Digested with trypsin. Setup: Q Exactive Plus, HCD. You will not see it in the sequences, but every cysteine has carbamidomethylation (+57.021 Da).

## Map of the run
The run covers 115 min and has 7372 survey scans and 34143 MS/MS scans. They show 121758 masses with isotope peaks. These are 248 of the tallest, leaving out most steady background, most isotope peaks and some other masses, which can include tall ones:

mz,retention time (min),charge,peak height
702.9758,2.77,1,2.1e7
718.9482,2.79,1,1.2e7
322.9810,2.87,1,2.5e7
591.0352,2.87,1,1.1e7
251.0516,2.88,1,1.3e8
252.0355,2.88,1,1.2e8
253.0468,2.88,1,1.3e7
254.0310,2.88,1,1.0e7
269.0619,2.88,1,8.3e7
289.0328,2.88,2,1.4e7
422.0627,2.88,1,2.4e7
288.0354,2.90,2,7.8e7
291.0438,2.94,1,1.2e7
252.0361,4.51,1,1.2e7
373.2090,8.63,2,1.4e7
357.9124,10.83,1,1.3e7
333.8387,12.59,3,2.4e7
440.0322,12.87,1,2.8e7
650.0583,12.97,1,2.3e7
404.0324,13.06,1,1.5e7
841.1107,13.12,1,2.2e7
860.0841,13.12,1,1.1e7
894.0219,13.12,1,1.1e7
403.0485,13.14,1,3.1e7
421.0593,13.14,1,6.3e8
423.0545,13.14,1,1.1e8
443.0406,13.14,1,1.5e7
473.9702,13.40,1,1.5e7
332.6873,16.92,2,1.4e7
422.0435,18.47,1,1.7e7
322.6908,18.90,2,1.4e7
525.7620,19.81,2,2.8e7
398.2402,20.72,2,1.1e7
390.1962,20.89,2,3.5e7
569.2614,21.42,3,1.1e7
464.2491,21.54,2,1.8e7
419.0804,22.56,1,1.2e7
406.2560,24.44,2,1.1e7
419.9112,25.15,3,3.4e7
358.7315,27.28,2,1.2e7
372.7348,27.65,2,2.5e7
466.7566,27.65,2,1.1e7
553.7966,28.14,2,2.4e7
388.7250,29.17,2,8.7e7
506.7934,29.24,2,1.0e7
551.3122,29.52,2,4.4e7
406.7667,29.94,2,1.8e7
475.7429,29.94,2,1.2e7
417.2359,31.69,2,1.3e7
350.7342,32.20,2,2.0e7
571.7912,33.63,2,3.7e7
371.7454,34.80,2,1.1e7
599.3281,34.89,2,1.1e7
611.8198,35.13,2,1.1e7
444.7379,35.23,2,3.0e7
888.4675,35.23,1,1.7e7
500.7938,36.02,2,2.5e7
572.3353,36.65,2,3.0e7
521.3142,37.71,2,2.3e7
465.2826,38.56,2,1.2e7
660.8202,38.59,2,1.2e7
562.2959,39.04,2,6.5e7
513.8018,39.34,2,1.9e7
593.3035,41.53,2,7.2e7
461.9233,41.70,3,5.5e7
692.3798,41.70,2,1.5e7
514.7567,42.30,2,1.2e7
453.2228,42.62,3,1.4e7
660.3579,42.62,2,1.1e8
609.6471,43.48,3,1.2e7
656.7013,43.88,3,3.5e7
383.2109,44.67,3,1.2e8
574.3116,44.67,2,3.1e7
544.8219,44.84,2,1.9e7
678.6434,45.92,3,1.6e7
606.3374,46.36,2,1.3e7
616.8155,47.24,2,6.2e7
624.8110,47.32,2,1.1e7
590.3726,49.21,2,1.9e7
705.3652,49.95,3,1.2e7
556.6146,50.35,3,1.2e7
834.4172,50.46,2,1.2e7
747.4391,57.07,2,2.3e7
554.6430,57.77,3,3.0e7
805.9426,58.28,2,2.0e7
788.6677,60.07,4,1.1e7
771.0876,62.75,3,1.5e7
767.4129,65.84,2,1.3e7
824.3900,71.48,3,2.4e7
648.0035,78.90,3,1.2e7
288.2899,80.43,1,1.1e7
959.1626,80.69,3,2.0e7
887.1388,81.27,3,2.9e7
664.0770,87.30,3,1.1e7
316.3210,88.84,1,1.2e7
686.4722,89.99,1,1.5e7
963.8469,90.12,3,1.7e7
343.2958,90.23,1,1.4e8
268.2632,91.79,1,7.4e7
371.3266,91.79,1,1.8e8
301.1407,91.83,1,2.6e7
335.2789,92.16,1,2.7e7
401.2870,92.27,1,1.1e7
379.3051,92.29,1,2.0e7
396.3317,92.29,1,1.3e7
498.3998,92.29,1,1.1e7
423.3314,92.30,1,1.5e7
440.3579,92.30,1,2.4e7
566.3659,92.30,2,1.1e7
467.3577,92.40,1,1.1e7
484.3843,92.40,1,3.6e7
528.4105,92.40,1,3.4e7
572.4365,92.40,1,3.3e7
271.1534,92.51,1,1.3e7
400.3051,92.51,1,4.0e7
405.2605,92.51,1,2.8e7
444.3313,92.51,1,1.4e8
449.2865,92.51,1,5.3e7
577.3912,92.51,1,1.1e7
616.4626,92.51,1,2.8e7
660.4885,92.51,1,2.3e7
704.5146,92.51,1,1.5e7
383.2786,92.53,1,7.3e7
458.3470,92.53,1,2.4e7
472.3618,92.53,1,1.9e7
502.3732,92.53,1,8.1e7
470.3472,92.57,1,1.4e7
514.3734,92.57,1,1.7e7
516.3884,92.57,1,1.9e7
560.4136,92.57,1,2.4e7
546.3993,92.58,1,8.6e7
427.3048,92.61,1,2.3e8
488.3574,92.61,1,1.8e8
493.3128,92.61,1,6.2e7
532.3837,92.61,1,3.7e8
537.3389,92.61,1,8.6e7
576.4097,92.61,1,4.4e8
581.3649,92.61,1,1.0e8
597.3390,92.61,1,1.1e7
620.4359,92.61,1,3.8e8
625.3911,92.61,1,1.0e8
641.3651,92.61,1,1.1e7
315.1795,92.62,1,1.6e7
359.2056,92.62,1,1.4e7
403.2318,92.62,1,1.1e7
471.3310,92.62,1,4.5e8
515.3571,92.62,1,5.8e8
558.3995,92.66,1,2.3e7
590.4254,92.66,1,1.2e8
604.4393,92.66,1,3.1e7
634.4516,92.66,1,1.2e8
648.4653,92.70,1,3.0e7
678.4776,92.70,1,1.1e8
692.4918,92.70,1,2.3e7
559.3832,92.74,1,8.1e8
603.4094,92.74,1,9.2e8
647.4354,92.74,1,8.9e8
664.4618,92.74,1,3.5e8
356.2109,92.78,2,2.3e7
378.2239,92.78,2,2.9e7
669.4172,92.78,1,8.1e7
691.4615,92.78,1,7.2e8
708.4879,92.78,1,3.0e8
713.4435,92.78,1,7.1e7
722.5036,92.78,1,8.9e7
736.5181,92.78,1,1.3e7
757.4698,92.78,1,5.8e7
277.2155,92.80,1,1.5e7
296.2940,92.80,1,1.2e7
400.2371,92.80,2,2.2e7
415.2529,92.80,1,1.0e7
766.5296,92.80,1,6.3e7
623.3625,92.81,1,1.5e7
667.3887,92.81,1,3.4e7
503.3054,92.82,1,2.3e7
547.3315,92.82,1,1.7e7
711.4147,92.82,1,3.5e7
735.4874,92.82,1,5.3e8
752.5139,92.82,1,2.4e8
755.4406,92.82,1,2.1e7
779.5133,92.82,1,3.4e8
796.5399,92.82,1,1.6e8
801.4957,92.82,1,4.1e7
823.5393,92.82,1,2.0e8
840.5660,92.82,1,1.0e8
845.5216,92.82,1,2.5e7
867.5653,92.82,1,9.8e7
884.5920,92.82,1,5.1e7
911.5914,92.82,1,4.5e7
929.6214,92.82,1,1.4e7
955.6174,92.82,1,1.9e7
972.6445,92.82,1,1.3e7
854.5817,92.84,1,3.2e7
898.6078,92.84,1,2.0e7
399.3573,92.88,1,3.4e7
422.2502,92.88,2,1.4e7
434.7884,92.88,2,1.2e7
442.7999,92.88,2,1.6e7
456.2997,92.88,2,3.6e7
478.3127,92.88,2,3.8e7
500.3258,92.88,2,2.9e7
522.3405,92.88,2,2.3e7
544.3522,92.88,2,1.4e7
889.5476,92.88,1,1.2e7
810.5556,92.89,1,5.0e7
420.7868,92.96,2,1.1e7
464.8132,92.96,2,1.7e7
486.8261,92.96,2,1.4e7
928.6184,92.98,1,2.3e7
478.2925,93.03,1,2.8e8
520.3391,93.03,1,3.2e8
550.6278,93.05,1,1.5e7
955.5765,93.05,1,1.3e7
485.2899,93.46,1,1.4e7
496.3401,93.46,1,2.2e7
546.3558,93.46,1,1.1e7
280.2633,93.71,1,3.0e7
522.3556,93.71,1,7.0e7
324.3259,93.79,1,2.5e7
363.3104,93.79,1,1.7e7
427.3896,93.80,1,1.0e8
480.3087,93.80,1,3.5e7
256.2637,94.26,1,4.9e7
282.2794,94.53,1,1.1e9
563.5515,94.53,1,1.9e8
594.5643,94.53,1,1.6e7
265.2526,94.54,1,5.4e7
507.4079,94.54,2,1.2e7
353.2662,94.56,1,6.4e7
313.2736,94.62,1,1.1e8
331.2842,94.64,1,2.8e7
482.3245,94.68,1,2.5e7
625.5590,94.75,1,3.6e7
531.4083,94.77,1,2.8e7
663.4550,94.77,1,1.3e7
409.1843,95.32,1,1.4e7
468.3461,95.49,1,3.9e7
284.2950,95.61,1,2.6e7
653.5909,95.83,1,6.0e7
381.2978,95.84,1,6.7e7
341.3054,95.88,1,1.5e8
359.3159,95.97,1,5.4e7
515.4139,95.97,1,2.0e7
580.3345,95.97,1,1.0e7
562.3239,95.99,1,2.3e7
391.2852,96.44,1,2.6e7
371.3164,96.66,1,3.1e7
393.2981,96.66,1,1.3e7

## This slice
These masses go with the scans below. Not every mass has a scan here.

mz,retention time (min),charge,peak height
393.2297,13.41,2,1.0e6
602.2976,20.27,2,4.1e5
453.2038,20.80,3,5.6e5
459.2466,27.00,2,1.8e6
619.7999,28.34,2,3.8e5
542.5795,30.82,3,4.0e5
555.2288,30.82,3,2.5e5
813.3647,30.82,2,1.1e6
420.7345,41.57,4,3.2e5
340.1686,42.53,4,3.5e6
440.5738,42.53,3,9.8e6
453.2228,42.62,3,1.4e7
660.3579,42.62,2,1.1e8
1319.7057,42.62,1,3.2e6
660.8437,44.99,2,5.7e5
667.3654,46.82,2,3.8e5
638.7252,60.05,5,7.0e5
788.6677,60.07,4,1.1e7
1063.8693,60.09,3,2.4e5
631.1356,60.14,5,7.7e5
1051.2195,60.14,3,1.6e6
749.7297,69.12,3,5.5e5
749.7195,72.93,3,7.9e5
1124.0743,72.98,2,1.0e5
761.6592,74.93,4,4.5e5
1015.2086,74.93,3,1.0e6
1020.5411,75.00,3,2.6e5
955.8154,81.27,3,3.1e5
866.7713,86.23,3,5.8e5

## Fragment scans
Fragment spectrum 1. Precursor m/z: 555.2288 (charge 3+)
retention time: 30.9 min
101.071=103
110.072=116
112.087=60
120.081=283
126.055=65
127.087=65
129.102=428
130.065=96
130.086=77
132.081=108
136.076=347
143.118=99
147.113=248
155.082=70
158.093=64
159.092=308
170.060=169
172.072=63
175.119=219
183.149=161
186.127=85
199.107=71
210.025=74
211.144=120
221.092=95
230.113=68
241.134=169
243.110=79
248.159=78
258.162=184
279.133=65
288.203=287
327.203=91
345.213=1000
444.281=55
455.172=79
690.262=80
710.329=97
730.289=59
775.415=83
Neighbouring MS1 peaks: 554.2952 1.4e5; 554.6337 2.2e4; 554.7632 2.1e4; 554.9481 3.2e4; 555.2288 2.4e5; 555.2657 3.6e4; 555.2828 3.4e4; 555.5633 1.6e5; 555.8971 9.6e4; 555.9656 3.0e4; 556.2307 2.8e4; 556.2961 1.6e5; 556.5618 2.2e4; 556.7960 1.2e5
Best hit: WVAVGDENYGEGSSR plus a calcium ion in place of two protons (+37.947 Da), site not determined
Estimated probability: 0.40
Peak identities:
mz,ion
136.08,imm Y
159.09,imm W
175.12,y1
258.16,a2
158.09,y1-17
112.09,imm R-17
730.29,y14-18^2

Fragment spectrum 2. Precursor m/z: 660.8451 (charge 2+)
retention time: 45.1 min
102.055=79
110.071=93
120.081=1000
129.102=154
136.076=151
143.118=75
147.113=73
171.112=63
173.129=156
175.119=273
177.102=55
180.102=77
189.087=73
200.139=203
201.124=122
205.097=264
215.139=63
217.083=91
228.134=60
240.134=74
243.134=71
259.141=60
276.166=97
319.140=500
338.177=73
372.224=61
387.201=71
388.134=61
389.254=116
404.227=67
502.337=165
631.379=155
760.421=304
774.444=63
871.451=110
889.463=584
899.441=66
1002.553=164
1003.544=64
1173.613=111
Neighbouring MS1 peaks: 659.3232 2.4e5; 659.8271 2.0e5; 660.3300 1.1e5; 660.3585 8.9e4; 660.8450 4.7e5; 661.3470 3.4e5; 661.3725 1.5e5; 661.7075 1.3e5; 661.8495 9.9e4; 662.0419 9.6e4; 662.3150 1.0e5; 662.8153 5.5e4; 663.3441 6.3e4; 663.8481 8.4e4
Best hit: FGNIEEEIITR
Estimated probability: 0.99
Peak identities:
mz,ion
120.08,imm F
889.46,y7
319.14,b3
760.42,y6
175.12,y1
205.10,b2
200.14,internal NI-28
502.34,y4
1002.55,y8
631.38,y5
389.25,y3
1173.61,y10
871.45,y7-18
276.17,y2
102.06,imm E
243.13,internal IE
215.14,internal IT
388.13,internal EEE
372.22,y3-17
259.14,y2-17
228.13,internal NI
177.10,a2

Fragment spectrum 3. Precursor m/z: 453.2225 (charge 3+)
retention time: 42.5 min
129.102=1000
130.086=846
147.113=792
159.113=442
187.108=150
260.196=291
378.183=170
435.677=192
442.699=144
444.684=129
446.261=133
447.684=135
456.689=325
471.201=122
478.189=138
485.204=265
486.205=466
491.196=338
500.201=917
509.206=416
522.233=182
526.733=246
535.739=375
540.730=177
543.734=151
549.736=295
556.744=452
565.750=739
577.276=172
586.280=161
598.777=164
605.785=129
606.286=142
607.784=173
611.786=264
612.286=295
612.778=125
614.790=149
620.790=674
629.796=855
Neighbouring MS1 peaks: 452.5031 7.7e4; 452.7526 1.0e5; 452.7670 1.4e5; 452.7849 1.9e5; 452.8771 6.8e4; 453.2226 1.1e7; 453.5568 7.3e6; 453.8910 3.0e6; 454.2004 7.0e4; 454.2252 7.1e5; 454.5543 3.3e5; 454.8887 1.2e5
Best hit: VSSTLSGLEGELK with a calcium ion in place of two protons (+37.947 Da); the site is not settled
Estimated probability: 0.40
Peak identities:
mz,ion
129.10,y1-18
629.80,y12^2
130.09,y1-17
147.11,y1
620.79,y12-18^2
159.11,a2
260.20,y2
577.28,y11-18^2
586.28,y11^2
187.11,b2
446.26,y4

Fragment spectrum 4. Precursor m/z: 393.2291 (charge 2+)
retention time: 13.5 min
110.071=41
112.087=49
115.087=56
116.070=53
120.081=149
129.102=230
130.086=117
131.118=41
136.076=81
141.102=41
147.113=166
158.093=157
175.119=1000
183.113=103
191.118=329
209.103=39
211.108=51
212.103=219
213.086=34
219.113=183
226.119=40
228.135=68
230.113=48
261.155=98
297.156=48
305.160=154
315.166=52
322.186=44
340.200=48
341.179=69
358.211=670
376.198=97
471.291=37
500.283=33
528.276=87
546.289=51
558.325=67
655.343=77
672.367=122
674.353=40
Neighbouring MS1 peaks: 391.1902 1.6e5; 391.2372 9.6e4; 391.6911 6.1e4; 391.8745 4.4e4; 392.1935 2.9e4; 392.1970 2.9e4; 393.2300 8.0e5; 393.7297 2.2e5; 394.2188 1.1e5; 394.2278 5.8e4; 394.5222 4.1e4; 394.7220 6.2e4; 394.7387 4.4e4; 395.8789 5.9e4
Best hit: LNSLPNK
Estimated probability: 0.99
Peak identities:
mz,ion
358.21,y3
129.10,y1-18
147.11,y1
672.37,y6
130.09,y1-17
261.16,y2
655.34,y6-17
341.18,y3-17
228.14,b2
558.33,y5
315.17,b3
211.11,b2-17
340.20,y3-18
297.16,b3-18
471.29,y4

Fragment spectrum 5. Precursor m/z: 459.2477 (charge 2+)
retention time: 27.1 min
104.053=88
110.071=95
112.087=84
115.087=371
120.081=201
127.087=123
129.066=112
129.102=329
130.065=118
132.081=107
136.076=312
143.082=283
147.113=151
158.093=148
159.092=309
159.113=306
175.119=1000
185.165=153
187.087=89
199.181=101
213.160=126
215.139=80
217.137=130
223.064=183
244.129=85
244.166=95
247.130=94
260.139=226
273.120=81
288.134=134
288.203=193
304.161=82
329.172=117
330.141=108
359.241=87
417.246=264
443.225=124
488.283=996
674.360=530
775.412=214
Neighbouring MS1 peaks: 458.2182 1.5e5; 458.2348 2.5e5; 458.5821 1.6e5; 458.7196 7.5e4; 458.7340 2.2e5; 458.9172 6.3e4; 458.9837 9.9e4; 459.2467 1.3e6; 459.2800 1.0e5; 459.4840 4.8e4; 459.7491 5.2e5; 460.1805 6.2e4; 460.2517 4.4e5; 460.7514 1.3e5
Best hit: no confident match

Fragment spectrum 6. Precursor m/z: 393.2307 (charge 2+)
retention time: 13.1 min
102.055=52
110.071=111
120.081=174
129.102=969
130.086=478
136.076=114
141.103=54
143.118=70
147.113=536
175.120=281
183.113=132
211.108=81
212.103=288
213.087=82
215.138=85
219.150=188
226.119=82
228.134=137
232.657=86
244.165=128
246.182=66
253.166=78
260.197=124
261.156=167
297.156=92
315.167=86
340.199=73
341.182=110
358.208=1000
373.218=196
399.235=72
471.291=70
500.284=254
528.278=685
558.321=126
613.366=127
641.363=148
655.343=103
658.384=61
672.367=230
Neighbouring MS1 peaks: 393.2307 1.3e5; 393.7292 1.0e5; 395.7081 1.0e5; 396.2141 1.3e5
The same precursor as scan 4 and at about the same time. Recurring here: scan 4's b2, b3, y1, y2, y3, y4, y5 and y6.
Best hit: LNSLPNK
Estimated probability: 0.99
Peak identities:
mz,ion
358.21,y3
129.10,y1-18
147.11,y1
130.09,y1-17
212.10,internal PN
672.37,y6
261.16,y2
228.13,b2
558.32,y5
341.18,y3-17
655.34,y6-17
297.16,b3-18
315.17,b3
211.11,b2-17
340.20,y3-18
471.29,y4

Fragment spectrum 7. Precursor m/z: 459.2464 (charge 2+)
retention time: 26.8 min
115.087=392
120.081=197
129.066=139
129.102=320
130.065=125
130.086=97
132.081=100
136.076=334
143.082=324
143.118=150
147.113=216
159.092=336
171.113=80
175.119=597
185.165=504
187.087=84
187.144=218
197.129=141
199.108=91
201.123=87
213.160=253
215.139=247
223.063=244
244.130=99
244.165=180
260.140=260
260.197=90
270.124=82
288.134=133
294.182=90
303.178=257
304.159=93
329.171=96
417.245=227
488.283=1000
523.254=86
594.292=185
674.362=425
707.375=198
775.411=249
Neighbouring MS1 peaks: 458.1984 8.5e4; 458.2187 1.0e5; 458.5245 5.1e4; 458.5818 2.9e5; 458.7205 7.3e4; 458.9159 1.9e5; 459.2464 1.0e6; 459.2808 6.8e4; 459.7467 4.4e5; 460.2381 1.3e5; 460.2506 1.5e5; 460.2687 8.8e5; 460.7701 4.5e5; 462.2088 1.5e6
Best hit: unknown

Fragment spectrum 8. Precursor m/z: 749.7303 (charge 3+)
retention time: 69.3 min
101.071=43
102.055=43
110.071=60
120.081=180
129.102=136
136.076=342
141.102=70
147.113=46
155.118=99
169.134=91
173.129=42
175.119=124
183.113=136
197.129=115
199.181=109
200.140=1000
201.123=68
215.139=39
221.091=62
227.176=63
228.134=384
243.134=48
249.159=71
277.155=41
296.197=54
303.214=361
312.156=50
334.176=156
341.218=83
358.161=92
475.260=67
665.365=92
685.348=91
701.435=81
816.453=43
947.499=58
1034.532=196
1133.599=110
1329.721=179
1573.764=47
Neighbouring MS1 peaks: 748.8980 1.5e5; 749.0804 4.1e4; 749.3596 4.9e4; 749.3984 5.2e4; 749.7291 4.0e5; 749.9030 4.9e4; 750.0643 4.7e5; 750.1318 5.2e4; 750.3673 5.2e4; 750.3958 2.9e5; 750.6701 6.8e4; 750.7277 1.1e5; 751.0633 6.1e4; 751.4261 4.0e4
Best hit: NILGYIEDPVVSMDLIGDKR
Estimated probability: 0.99
Peak identities:
mz,ion
200.14,a2
228.13,b2
303.21,y2
136.08,imm Y
1034.53,y9
1329.72,y12
334.18,internal LGY
175.12,y1
197.13,internal PV
1133.60,y10
199.18,internal IL-28
665.37,y12^2
358.16,internal IED
169.13,internal PV-28
341.22,b3
701.44,y6
249.16,internal YI-28
475.26,y4
227.18,internal IL
221.09,internal GY
947.50,y8
296.20,internal PVV
312.16,internal DPV
243.13,internal IE
102.06,imm E
816.45,y7
277.16,internal YI
215.14,internal IE-28

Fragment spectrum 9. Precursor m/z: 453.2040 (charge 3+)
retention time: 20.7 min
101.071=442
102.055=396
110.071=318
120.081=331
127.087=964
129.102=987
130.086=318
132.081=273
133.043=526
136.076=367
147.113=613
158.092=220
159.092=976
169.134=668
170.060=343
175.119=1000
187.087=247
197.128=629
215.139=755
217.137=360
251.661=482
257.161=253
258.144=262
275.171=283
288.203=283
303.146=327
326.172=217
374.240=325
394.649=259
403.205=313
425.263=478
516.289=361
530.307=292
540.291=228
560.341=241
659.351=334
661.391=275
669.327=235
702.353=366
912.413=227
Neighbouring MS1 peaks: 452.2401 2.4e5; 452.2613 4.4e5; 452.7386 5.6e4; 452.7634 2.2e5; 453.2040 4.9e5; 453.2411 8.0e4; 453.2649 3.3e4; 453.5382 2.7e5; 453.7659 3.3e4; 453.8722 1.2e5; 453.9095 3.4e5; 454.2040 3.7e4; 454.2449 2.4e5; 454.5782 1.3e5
Best hit: VWCNEEDHLR
Estimated probability: 0.80
Close rivals: VWCNEEDHIR - 0.15
The sequence fits with Ile and with Leu.
Peak identities (top candidate):
mz,ion
175.12,y1
159.09,imm W
133.04,imm C(cam)
425.26,y3
102.06,imm E
110.07,imm H
288.20,y2
669.33,y5
540.29,y4
912.41,y7
158.09,y1-17

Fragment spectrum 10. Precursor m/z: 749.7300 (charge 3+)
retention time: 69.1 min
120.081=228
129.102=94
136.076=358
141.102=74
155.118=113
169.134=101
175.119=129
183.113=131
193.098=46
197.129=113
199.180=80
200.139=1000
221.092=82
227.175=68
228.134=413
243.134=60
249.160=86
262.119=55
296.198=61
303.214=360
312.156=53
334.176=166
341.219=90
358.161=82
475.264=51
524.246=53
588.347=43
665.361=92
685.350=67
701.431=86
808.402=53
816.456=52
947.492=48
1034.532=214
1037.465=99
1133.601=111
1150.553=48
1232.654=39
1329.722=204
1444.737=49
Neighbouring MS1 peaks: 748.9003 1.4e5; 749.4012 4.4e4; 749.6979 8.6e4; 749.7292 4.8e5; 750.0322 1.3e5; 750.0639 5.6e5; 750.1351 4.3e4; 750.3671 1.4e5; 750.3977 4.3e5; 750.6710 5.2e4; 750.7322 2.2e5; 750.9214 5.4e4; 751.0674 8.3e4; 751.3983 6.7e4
The same precursor as scan 8 and at about the same time. Shared peaks include that scan's y4, y6, y7, y8, y9, y10, y12 and y12^2.
Best hit: NILGYIEDPVVSMDLIGDKR
Estimated probability: 0.99
Peak identities:
mz,ion
200.14,a2
228.13,b2
303.21,y2
136.08,imm Y
1034.53,y9
1329.72,y12
334.18,internal LGY
175.12,y1
197.13,internal PV
1133.60,y10
169.13,internal PV-28
665.36,y12^2
341.22,b3
701.43,y6
358.16,internal IED
221.09,internal GY
199.18,internal IL-28
227.18,internal IL
296.20,internal PVV
243.13,internal IE
312.16,internal DPV
816.46,y7
475.26,y4
1444.74,y13
947.49,y8
193.10,internal GY-28
588.35,y5
1232.65,y11

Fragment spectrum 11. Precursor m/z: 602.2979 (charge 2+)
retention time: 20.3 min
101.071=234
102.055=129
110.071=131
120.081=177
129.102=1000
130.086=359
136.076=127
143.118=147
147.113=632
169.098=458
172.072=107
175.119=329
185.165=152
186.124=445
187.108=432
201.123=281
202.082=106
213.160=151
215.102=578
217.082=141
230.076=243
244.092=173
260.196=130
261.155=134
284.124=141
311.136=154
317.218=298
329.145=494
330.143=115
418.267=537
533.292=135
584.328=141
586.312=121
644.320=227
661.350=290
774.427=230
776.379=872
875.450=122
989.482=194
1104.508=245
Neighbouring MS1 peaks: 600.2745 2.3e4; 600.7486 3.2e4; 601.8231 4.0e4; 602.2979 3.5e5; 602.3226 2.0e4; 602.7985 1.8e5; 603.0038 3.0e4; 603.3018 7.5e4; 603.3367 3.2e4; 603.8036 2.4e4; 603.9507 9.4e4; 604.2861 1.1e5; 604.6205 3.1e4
Best hit: VDNVDQDTGIK
Estimated probability: 0.50
Close rivals: VDNVDQDTGLK - 0.50
The sequence fits with Ile and with Leu.
Peak identities (top candidate):
mz,ion
129.10,y1-18
776.38,y7
147.11,y1
215.10,b2
418.27,y4
329.15,b3
187.11,a2
130.09,y1-17
317.22,y3
661.35,y6
1104.51,y10
230.08,internal DN
101.07,imm Q
644.32,y6-17
989.48,y9
244.09,internal DQ
311.14,b3-18
217.08,internal DT
533.29,y5
260.20,y2
875.45,y8
202.08,internal DN-28

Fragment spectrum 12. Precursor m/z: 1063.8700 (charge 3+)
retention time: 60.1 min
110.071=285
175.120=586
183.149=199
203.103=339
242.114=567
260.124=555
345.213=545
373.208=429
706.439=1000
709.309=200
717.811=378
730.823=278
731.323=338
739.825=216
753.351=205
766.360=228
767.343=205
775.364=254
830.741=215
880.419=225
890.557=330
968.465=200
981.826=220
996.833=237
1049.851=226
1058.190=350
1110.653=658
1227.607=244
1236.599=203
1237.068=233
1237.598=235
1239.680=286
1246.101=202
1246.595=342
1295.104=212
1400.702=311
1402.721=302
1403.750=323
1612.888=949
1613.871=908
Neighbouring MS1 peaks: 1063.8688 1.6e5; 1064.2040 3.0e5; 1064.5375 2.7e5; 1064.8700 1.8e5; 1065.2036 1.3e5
Best hit: TTGIVLDSGDGVSHTVPIYEGYALPHAILR with a calcium ion in place of two protons (+37.947 Da) (unlocalised)
Estimated probability: 0.40
Peak identities:
mz,ion
706.44,y6
1612.89,y14
1110.65,y10
175.12,y1
242.11,b3-18
260.12,b3
345.21,y6-17^2
373.21,b4
1058.19,precursor-17^3
203.10,b2
731.32,b15-18^2 isotope
890.56,y8
1400.70,y26-17^2
1239.68,y11
110.07,imm H
730.82,b15-18^2
739.83,b15^2

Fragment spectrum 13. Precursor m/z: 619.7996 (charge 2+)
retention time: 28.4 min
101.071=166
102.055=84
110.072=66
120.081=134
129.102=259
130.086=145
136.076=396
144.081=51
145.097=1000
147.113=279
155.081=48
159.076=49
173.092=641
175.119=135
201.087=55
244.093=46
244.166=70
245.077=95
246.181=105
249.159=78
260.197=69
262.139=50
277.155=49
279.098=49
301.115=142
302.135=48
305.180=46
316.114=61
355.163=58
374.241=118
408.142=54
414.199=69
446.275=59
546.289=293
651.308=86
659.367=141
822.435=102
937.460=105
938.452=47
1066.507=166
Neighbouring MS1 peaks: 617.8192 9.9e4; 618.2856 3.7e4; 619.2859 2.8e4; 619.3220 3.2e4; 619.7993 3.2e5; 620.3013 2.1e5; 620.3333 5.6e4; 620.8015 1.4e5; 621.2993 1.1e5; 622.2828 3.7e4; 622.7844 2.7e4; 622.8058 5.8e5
Best hit: TAEDYLGNEVK
Estimated probability: 0.80
Close rivals: TAEDYIGNEVK - 0.15
The sequence fits with Ile and with Leu.
Peak identities (top candidate):
mz,ion
145.10,a2
173.09,b2
136.08,imm Y
546.29,y5
147.11,y1
129.10,y1-18
1066.51,y9
130.09,y1-17
301.12,internal GNE
659.37,y6
246.18,y2
937.46,y8
822.44,y7
245.08,internal ED
102.06,imm E
249.16,internal YL-28
414.20,internal LGNE
316.11,internal AED
201.09,internal AE
408.14,internal EDY
279.10,internal DY
277.16,internal YL
302.14,b3
155.08,b2-18
244.09,internal NE

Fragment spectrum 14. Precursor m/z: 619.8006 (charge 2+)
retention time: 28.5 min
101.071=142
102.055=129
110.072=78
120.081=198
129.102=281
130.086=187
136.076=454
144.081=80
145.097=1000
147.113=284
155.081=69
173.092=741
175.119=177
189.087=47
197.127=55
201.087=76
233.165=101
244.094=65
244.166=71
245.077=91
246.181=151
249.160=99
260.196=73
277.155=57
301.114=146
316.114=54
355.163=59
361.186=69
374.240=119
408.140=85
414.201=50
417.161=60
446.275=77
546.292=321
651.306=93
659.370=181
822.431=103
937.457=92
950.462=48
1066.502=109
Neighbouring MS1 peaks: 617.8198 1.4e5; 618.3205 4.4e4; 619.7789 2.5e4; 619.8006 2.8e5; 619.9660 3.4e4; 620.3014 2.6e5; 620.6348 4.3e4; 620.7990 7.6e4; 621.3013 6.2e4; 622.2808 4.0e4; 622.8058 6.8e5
Best hit: TAEDYLGNEVK
Estimated probability: 0.80
Close rivals: TAEDYIGNEVK - 0.15
The sequence fits with Ile and with Leu.
Peak identities (top candidate):
mz,ion
145.10,a2
173.09,b2
136.08,imm Y
546.29,y5
147.11,y1
129.10,y1-18
130.09,y1-17
659.37,y6
246.18,y2
301.11,internal GNE
102.06,imm E
1066.50,y9
822.43,y7
249.16,internal YL-28
937.46,y8
245.08,internal ED
408.14,internal EDY
201.09,internal AE
155.08,b2-18
244.09,internal NE
417.16,b4
277.16,internal YL
316.11,internal AED
414.20,internal LGNE

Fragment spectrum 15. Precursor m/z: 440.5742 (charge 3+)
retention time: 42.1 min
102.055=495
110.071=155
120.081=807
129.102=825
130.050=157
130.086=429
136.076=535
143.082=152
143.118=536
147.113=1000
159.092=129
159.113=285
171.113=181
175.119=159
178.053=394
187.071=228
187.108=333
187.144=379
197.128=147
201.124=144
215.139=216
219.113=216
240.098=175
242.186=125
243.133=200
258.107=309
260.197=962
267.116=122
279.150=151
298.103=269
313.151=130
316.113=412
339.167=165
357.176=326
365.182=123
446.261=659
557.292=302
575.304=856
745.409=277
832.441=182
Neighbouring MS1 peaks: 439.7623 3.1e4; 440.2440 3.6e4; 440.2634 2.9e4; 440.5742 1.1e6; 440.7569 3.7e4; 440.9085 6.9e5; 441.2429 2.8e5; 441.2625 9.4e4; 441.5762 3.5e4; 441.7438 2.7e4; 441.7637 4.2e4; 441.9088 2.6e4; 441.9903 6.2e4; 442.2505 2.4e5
Best hit: VSSTLSGLEGELK
Estimated probability: 0.99
Peak identities:
mz,ion
147.11,y1
260.20,y2
575.30,b6
129.10,y1-18
446.26,y4
143.12,internal GL-28
102.06,imm E
130.09,y1-17
316.11,internal EGE
187.14,internal TL-28
187.11,b2
357.18,b4-18
557.29,b6-18
159.11,a2
745.41,b8
298.10,internal EGE-18
187.07,internal EG
215.14,internal TL
243.13,internal LE
832.44,y8
171.11,internal GL
279.15,y5-18^2
197.13,internal TL-18
201.12,internal LS
242.19,y2-18

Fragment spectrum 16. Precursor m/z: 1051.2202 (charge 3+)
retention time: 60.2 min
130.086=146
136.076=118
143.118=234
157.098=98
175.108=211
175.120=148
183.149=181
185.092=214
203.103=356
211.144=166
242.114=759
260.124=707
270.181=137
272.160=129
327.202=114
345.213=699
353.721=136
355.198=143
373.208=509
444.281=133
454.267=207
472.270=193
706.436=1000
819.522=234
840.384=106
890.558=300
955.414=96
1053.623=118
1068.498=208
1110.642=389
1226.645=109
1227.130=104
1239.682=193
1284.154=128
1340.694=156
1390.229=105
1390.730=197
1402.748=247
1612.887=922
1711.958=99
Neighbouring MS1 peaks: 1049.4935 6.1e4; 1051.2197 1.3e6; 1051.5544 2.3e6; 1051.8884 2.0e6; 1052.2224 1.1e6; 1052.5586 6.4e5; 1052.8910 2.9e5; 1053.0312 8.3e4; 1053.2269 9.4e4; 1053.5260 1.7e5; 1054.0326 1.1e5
Best hit: TTGIVLDSGDGVSHTVPIYEGYALPHAILR
Estimated probability: 0.99
Peak identities:
mz,ion
706.44,y6
1612.89,y14
242.11,b3-18
260.12,b3
345.21,a4
373.21,b4
1110.64,y10
203.10,b2
890.56,y8
1402.75,y12
819.52,y7
185.09,b2-18
175.11,a2
454.27,b5-18
1390.73,y26^2 isotope
1239.68,y11
183.15,internal PI-28
211.14,internal PI
1340.69,y25^2
175.12,y1
355.20,b4-18
270.18,internal GIV
353.72,y6^2
272.16,internal TGI
1284.15,y24^2
1053.62,y9
136.08,imm Y
1226.65,y23^2
1390.23,y26^2
1711.96,y15
157.10,internal GV

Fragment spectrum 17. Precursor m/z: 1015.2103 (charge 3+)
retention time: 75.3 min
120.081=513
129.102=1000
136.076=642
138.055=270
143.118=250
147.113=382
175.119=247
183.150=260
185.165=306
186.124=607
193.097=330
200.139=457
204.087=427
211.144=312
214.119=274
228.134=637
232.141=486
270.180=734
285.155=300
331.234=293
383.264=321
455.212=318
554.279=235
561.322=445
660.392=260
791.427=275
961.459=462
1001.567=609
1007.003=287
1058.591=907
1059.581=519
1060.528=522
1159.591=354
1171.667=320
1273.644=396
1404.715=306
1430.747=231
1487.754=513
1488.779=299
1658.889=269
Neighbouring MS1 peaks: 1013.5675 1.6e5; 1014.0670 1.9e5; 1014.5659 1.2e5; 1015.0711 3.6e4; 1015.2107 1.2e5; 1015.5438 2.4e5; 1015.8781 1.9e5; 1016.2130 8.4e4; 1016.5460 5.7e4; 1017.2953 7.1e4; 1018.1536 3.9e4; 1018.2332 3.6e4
Best hit: GCTGKQITDVVNIGIGGSDLGPLMVTEALK
Estimated probability: 0.90
Peak identities:
mz,ion
129.10,y1-18
1058.59,y10
228.13,internal GIG
1001.57,y9
1060.53,b10
1487.75,y15
961.46,b9
561.32,y5
1273.64,b12
147.11,y1
1159.59,b11
1171.67,y11
285.16,internal NIG
331.23,y3
791.43,y7
660.39,y6
1430.75,y14

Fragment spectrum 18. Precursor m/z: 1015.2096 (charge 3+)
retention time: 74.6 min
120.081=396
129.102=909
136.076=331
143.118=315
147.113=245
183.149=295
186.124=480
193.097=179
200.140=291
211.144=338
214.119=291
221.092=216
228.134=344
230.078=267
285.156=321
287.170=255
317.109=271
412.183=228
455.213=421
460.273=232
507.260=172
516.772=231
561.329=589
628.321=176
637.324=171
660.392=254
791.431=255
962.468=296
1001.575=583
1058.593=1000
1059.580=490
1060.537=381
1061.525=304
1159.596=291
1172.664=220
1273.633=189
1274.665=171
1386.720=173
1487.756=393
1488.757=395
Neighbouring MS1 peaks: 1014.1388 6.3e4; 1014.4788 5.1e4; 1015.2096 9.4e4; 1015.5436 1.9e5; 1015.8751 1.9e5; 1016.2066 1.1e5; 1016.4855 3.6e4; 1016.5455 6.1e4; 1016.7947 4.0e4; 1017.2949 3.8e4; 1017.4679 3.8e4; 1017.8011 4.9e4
The same precursor as scan 17. Shared peaks include that scan's b12, y1, y5, y6, y7, y9, y10 and y15.
Best hit: GCTGKQITDVVNIGIGGSDLGPLMVTEALK
Estimated probability: 0.90
Peak identities:
mz,ion
1058.59,y10
129.10,y1-18
561.33,y5
1001.58,y9
1488.76,y15 isotope
1487.76,y15
228.13,internal GIG
285.16,internal NIG
1061.53,b22-18^2
1159.60,b11
317.11,internal GGSD
791.43,y7
287.17,internal TGK
660.39,y6
147.11,y1
460.27,y4
1273.63,b12
628.32,b12-18^2
1386.72,b13
637.32,b12^2

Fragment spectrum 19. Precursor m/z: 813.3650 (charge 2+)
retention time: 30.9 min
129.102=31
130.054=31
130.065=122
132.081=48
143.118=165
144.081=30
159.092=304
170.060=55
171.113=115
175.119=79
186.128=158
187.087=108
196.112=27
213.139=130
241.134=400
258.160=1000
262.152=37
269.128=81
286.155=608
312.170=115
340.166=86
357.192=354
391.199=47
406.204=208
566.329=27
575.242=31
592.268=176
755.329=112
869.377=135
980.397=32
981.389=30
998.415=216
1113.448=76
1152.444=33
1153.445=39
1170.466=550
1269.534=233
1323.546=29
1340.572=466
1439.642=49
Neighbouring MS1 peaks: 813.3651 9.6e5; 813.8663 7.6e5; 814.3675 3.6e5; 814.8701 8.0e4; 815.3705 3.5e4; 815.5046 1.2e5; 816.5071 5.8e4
Best hit: WVAVGDENYGEGSSR
Estimated probability: 0.99
Peak identities:
mz,ion
258.16,a2
286.16,b2
1170.47,y11
1340.57,y13
357.19,b3
159.09,imm W
1269.53,y12
998.42,y9
406.20,y4
592.27,y6
143.12,internal VA-28
869.38,y8
171.11,internal VA
755.33,y7
175.12,y1
1113.45,y10
1439.64,y14
1153.45,y11-17
262.15,y2
575.24,y6-17
981.39,y9-17
1323.55,y13-17

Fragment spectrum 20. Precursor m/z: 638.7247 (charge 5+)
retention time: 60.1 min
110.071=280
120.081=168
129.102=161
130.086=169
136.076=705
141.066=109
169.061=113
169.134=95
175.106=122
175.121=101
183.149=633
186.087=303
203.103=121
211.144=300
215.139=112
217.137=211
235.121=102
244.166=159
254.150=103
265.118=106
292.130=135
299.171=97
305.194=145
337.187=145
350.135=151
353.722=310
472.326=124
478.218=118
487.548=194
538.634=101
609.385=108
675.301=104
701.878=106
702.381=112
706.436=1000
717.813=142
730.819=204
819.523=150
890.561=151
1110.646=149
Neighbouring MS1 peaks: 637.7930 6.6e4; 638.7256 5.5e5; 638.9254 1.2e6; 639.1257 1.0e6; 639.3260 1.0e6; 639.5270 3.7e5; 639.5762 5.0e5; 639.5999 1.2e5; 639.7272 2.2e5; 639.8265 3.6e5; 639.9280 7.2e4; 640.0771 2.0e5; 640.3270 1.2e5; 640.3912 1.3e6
Best hit: TTGIVLDSGDGVSHTVPIYEGYALPHAILR, carrying a calcium ion in place of two protons (+37.947 Da) at an undetermined site
Estimated probability: 0.40
Peak identities:
mz,ion
706.44,y6
136.08,imm Y
183.15,internal PI-28
353.72,y6^2
211.14,internal PI
110.07,imm H
730.82,b15-18^2
890.56,y8
350.14,internal YEG
819.52,y7
1110.65,y10
305.19,y5^2
292.13,internal GYA
472.33,y4
175.11,a2
203.10,b2
702.38,y12^2 isotope
609.39,y5
701.88,y12^2
235.12,internal PH
175.12,y1

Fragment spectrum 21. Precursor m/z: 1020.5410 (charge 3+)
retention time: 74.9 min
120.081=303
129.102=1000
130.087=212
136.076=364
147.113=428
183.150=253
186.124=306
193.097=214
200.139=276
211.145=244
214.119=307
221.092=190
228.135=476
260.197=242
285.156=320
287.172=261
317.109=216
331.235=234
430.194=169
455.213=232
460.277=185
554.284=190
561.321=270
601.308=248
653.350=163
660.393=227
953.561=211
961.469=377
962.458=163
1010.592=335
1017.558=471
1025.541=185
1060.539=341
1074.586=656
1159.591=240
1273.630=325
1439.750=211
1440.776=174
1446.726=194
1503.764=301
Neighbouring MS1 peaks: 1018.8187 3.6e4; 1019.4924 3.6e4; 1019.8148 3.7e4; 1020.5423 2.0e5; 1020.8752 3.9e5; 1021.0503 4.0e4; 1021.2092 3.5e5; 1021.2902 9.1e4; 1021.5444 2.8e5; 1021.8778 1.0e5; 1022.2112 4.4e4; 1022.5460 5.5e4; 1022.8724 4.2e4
Against scan 17, the neutral mass is about 15.99 Da heavier. Recurring here: scan 17's b11, b12, y1, y3, y5 and y6. Shifted by that mass: scan 17's y9 to 1017.56, y10 to 1074.59, y14 to 1446.73, y15 to 1503.76.
Best hit: GCTGKQITDVVNIGIGGSDLGPLM[Oxidation]VTEALK
Estimated probability: 0.85
Close rivals: GCTGKQITDVVNIGIGGSDLGP[Oxidation]LMVTEALK - 0.05
Localization is not certain.
Peak identities (top candidate):
mz,ion
129.10,y1-18
1074.59,y10
228.14,internal GIG
1017.56,y9
147.11,y1
1010.59,y10-64
1273.63,b12
285.16,internal NIG
1503.76,y15
561.32,y5
287.17,internal TGK
260.20,y2
1159.59,b11
331.24,y3
660.39,y6
317.11,internal GGSD
130.09,y1-17
953.56,y9-64
1446.73,y14
460.28,y4

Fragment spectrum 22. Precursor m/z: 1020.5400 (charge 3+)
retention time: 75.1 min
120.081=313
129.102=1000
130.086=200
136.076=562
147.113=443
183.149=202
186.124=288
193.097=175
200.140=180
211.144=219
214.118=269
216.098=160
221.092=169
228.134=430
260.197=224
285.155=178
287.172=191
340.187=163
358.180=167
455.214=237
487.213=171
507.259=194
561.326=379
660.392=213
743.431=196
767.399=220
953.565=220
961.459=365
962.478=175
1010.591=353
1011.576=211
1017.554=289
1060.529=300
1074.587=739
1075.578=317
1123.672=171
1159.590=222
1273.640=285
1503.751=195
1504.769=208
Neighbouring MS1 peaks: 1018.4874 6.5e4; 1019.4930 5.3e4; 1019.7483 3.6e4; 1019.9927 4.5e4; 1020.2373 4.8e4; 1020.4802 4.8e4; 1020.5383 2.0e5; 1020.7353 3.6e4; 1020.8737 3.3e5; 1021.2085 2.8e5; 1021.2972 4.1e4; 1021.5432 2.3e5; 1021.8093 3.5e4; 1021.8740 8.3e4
Same precursor as scan 21 and at about the same time. Shared peaks include that scan's b12, y1, y2, y5, y6, y9, y10 and y15.
Best hit: GCTGKQITDVVNIGIGGSDLGPLM[Oxidation]VTEALK
Estimated probability: 0.80
Close rivals: GCTGKQITDVVNIGIGGSDLGP[Oxidation]LMVTEALK - 0.05
Localization is not certain.
Peak identities (top candidate):
mz,ion
129.10,y1-18
1074.59,y10
147.11,y1
228.13,internal GIG
561.33,y5
961.46,b9
1010.59,y10-64
1060.53,b10
1017.55,y9
1273.64,b12
260.20,y2
1159.59,b11
953.57,y9-64
660.39,y6
130.09,y1-17
743.43,y7-64
1503.75,y15
287.17,internal TGK
285.16,internal NIG
1123.67,y11-64
358.18,internal PLM[Oxidation]

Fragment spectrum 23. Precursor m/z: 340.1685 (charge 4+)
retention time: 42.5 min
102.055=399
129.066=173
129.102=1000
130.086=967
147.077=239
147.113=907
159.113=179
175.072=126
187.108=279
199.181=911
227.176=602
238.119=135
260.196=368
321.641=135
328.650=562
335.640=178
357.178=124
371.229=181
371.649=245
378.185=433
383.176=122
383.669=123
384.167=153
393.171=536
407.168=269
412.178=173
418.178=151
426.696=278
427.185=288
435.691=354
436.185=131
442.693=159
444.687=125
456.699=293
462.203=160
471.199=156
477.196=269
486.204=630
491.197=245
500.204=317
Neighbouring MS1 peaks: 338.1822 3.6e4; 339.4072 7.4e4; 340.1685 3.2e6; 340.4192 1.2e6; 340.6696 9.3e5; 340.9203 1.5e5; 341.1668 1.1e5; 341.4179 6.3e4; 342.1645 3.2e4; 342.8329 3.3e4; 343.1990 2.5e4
Best hit: VSSTLSGLEGELK with a calcium ion in place of two protons (+37.947 Da); the site is not settled
Estimated probability: 0.40
Peak identities:
mz,ion
129.10,y1-18
130.09,y1-17
147.11,y1
102.06,imm E
260.20,y2
435.69,y8^2
427.19,y8-17^2
187.11,b2
426.70,y8-18^2
371.23,y3-18
159.11,a2
357.18,b4-18
383.67,y7-17^2
383.18,y7-18^2

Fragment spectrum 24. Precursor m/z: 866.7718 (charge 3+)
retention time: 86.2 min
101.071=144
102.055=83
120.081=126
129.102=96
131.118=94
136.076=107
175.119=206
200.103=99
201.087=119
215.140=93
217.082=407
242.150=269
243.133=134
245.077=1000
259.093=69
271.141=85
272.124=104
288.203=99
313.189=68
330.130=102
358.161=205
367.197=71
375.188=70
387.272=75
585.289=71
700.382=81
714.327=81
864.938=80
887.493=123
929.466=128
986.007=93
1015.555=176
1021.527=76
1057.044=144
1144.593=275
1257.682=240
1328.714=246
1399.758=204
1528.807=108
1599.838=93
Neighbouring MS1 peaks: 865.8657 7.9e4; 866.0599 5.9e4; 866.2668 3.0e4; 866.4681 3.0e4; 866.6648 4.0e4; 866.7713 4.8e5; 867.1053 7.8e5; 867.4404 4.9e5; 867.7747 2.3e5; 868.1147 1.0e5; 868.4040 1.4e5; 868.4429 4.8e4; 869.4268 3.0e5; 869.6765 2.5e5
Best hit: DELQAALEEAEAALEQEENKVLR
Estimated probability: 0.99
Peak identities:
mz,ion
245.08,b2
217.08,a2
1144.59,y9
242.15,internal LQ
1328.71,y11
1257.68,y10
175.12,y1
358.16,b3
1399.76,y12
1015.56,y8
1057.04,y19^2
101.07,imm Q
243.13,internal EL
929.47,y16^2
887.49,y7
201.09,internal EA
1528.81,y13
272.12,internal AEA
330.13,internal EEA
288.20,y2
200.10,internal QA
986.01,y17^2
215.14,internal EL-28
1599.84,y14
271.14,internal QAA
102.06,imm E
700.38,y12^2
864.94,y15^2
1021.53,y18^2
387.27,y3
259.09,internal EE
313.19,internal LQA

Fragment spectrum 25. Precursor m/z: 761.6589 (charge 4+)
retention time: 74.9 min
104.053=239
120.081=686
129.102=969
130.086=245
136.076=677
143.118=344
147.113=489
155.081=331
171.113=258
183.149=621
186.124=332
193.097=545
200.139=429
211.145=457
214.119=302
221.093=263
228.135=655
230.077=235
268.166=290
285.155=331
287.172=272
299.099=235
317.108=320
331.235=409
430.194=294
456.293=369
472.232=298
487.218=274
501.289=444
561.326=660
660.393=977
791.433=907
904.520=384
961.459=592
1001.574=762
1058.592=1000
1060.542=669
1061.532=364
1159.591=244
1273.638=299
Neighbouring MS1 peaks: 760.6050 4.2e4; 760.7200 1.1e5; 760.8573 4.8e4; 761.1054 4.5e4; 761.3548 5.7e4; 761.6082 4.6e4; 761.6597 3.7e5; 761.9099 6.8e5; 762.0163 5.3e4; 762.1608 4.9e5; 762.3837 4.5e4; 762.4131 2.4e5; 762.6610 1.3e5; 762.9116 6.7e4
Same neutral mass as scan 18, in a different charge state and at about the same time. Recurring here: that scan's b11, b12, y1, y5, y6, y7, y9 and y10.
Best hit: GCTGKQITDVVNIGIGGSDLGPLMVTEALK
Estimated probability: 0.90
Peak identities:
mz,ion
1058.59,y10
660.39,y6
129.10,y1-18
791.43,y7
1001.57,y9
561.33,y5
228.14,internal NI
183.15,internal PL-28
147.11,y1
211.15,internal PL
501.29,y9^2
200.14,internal NI-28
331.24,y3
904.52,y8
1061.53,b22-18^2
143.12,internal IG-28
186.12,internal GK
285.16,internal NIG
155.08,internal GP
317.11,internal GGSD
214.12,internal VN
1273.64,b12
268.17,internal LGP
287.17,internal TGK
171.11,internal IG
130.09,y1-17
1159.59,b11
104.05,imm M

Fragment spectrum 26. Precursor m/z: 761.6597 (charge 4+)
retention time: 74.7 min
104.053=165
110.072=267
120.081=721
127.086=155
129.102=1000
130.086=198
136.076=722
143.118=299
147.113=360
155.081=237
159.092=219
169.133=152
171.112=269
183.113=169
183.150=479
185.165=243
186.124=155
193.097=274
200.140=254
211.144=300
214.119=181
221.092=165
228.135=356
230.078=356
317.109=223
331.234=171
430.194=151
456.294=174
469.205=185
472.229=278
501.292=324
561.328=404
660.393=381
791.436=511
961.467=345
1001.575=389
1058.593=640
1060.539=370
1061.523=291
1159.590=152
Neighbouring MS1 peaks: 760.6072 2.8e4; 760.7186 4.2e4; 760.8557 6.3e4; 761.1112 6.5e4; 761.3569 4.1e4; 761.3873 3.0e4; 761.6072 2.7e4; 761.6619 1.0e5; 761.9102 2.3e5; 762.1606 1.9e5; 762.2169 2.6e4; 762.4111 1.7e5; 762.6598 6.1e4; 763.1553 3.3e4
Same neutral mass as scan 17, at another charge. Recurring here: scan 17's b11, y1, y3, y5, y6, y7, y9 and y10.
Best hit: GCTGKQITDVVNIGIGGSDLGPLMVTEALK
Estimated probability: 0.90
Peak identities:
mz,ion
129.10,y1-18
1058.59,y10
791.44,y7
561.33,y5
1001.58,y9
660.39,y6
147.11,y1
228.14,internal GIG
501.29,y9^2
1061.52,b22-18^2
317.11,internal GGSD
130.09,y1-17
331.23,y3
104.05,imm M
1159.59,b11

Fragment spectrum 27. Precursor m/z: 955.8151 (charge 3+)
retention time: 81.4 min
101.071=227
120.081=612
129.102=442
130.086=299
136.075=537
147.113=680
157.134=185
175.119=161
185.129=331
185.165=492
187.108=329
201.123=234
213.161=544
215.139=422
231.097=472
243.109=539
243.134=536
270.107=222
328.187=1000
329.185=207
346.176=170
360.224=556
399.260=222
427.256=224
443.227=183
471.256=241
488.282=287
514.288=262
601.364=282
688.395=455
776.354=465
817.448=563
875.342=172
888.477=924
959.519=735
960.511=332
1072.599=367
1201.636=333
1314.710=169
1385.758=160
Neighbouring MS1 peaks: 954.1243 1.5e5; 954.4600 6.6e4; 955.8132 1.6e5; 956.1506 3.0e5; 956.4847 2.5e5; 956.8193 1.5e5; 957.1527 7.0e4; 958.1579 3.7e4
Best hit: LVDVSYGGENGFNQAIELAAESLQNVK
Estimated probability: 0.99
Peak identities:
mz,ion
328.19,b3
888.48,y8
959.52,y9
147.11,y1
120.08,imm F
817.45,y7
360.22,y3
213.16,b2
243.11,internal NQ
136.08,imm Y
243.13,internal IE
185.17,a2
688.40,y6
129.10,y1-18
215.14,internal IE-28
1072.60,y10
1201.64,y11
185.13,internal AI
187.11,internal VS
130.09,y1-17
488.28,y4
601.36,y5
514.29,b5
471.26,y4-17
201.12,internal SL
101.07,imm Q
427.26,b4
399.26,a4
157.13,internal AI-28
443.23,internal SLQN
1314.71,y12
1385.76,y13

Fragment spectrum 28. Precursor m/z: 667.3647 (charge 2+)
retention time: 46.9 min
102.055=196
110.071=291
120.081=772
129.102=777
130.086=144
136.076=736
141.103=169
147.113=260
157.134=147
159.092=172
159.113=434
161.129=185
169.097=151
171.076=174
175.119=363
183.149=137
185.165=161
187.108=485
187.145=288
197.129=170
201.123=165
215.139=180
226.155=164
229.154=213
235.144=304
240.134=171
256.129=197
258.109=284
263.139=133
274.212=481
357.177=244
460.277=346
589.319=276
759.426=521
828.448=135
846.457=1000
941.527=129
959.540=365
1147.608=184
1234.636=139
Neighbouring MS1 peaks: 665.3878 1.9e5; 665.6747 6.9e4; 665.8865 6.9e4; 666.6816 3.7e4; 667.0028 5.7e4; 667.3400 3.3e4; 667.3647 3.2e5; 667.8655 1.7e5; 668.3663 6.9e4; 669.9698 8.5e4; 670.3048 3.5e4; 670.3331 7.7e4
Compared with scan 15, this peptide measures about 14.01 Da heavier. Shared peaks include that scan's b2 and y1. Shifted by that mass: scan 15's y4 to 460.28, y8 to 846.46.
Best hit: VSSTLSGLEGE[Methyl]LK
Estimated probability: 0.60
Peak identities:
mz,ion
846.46,y8
129.10,y1-18
759.43,y7
187.11,b2
159.11,a2
959.54,y9
460.28,y4
187.15,internal TL-28
589.32,y5
147.11,y1
357.18,b4-18
256.13,b3-18
102.06,imm E
215.14,internal TL
197.13,internal TL-18
201.12,internal LS
169.10,b2-18
130.09,y1-17
828.45,y8-18
941.53,y9-18

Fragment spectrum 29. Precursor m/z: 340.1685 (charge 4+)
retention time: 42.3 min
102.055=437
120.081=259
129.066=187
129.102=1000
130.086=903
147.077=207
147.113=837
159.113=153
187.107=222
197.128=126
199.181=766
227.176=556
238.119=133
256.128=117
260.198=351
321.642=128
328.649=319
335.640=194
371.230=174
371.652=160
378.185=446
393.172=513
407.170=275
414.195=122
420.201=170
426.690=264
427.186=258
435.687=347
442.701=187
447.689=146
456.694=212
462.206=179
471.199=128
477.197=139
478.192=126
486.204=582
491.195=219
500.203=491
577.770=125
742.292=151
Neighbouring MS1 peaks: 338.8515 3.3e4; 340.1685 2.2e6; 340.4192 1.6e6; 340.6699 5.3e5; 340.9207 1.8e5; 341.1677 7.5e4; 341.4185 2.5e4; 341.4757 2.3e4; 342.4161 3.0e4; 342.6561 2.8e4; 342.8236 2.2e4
Best hit: VSSTLSGLEGELK plus a calcium ion in place of two protons (+37.947 Da), site not determined
Estimated probability: 0.40
Peak identities:
mz,ion
129.10,y1-18
130.09,y1-17
147.11,y1
102.06,imm E
260.20,y2
426.69,y8-18^2
427.19,y8-17^2
187.11,b2
371.23,y3-18
159.11,a2
577.77,y11-17^2
256.13,b3-18

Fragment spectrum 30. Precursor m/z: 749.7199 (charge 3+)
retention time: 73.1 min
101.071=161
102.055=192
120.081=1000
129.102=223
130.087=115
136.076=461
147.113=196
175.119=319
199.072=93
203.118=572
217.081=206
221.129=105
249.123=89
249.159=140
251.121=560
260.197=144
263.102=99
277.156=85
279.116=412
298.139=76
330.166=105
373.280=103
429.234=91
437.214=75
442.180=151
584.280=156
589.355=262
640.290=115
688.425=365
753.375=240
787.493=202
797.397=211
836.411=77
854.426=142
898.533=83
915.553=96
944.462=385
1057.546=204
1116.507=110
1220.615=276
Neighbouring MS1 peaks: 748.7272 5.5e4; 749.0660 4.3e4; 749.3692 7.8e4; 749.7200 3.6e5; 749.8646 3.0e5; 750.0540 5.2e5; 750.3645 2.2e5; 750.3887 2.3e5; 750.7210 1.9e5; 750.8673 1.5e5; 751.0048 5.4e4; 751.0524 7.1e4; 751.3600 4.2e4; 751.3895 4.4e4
Best hit: KGFCFITFDSEQVVTDLLK
Estimated probability: 0.99
Peak identities:
mz,ion
120.08,imm F
688.43,y6
589.36,y5
753.38,b6
129.10,y1-18
787.49,y7
147.11,y1
102.06,imm E
101.07,imm Q
260.20,y2
854.43,b7
640.29,b5
130.09,y1-17
330.17,internal TDL
373.28,y3
915.55,y8
429.23,internal VTDL
898.53,y8-17
836.41,b7-18

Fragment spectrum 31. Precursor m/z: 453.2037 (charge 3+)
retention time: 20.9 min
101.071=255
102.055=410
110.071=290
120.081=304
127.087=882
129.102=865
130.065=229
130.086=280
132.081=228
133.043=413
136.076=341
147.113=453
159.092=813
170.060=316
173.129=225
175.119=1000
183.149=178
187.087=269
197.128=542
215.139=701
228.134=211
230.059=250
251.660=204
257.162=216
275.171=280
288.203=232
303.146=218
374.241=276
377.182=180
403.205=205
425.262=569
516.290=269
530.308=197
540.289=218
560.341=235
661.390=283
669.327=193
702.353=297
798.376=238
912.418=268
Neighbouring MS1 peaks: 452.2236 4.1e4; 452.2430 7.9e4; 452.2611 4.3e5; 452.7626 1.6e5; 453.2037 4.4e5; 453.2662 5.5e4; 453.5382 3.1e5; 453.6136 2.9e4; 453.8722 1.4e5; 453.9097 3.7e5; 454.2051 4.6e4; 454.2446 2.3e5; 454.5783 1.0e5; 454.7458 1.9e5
Best hit: VWCNEEDHLR
Estimated probability: 0.85
Close rivals: VWCNEEDHIR - 0.15
The sequence fits with Ile and with Leu.
Peak identities (top candidate):
mz,ion
175.12,y1
159.09,imm W
425.26,y3
133.04,imm C(cam)
102.06,imm E
110.07,imm H
912.42,y7
798.38,y6
288.20,y2
540.29,y4
669.33,y5

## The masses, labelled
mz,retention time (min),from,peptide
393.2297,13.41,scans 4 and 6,LNSLPNK
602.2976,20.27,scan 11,VDNVDQDTGIK (I or L uncertain)
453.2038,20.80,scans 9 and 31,VWCNEEDHLR
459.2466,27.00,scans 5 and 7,not assigned
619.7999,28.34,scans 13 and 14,TAEDYLGNEVK (I or L uncertain)
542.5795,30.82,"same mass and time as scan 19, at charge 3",WVAVGDENYGEGSSR
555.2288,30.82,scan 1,"WVAVGDENYGEGSSR and a calcium ion in place of two protons (+37.947 Da), position not fixed by the fragments (only a guess)"
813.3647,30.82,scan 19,WVAVGDENYGEGSSR
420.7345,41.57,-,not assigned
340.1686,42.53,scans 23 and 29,VSSTLSGLEGELK with a calcium ion in place of two protons (+37.947 Da); the site is not settled (only a guess)
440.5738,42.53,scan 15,VSSTLSGLEGELK
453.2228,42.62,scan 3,VSSTLSGLEGELK + a calcium ion in place of two protons (+37.947 Da) (site open) (only a guess)
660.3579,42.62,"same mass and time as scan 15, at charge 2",VSSTLSGLEGELK
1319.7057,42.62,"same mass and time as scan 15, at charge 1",VSSTLSGLEGELK
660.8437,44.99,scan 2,FGNIEEEIITR
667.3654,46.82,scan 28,VSSTLSGLEGE[Methyl]LK (uncertain)
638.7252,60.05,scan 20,"TTGIVLDSGDGVSHTVPIYEGYALPHAILR plus a calcium ion in place of two protons (+37.947 Da), site not determined (only a guess)"
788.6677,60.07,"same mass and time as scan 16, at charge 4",TTGIVLDSGDGVSHTVPIYEGYALPHAILR
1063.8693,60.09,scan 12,TTGIVLDSGDGVSHTVPIYEGYALPHAILR + a calcium ion in place of two protons (+37.947 Da) (site open) (only a guess)
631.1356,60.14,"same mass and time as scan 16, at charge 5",TTGIVLDSGDGVSHTVPIYEGYALPHAILR
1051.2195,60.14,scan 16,TTGIVLDSGDGVSHTVPIYEGYALPHAILR
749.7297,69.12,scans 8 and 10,NILGYIEDPVVSMDLIGDKR
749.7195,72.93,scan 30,KGFCFITFDSEQVVTDLLK
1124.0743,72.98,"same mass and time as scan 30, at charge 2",KGFCFITFDSEQVVTDLLK
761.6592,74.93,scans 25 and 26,GCTGKQITDVVNIGIGGSDLGPLMVTEALK
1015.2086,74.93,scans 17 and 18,GCTGKQITDVVNIGIGGSDLGPLMVTEALK
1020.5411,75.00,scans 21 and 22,GCTGKQITDVVNIGIGGSDLGPLM[Oxidation]VTEALK (site uncertain)
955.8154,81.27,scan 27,LVDVSYGGENGFNQAIELAAESLQNVK
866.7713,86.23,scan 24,DELQAALEEAEAALEQEENKVLR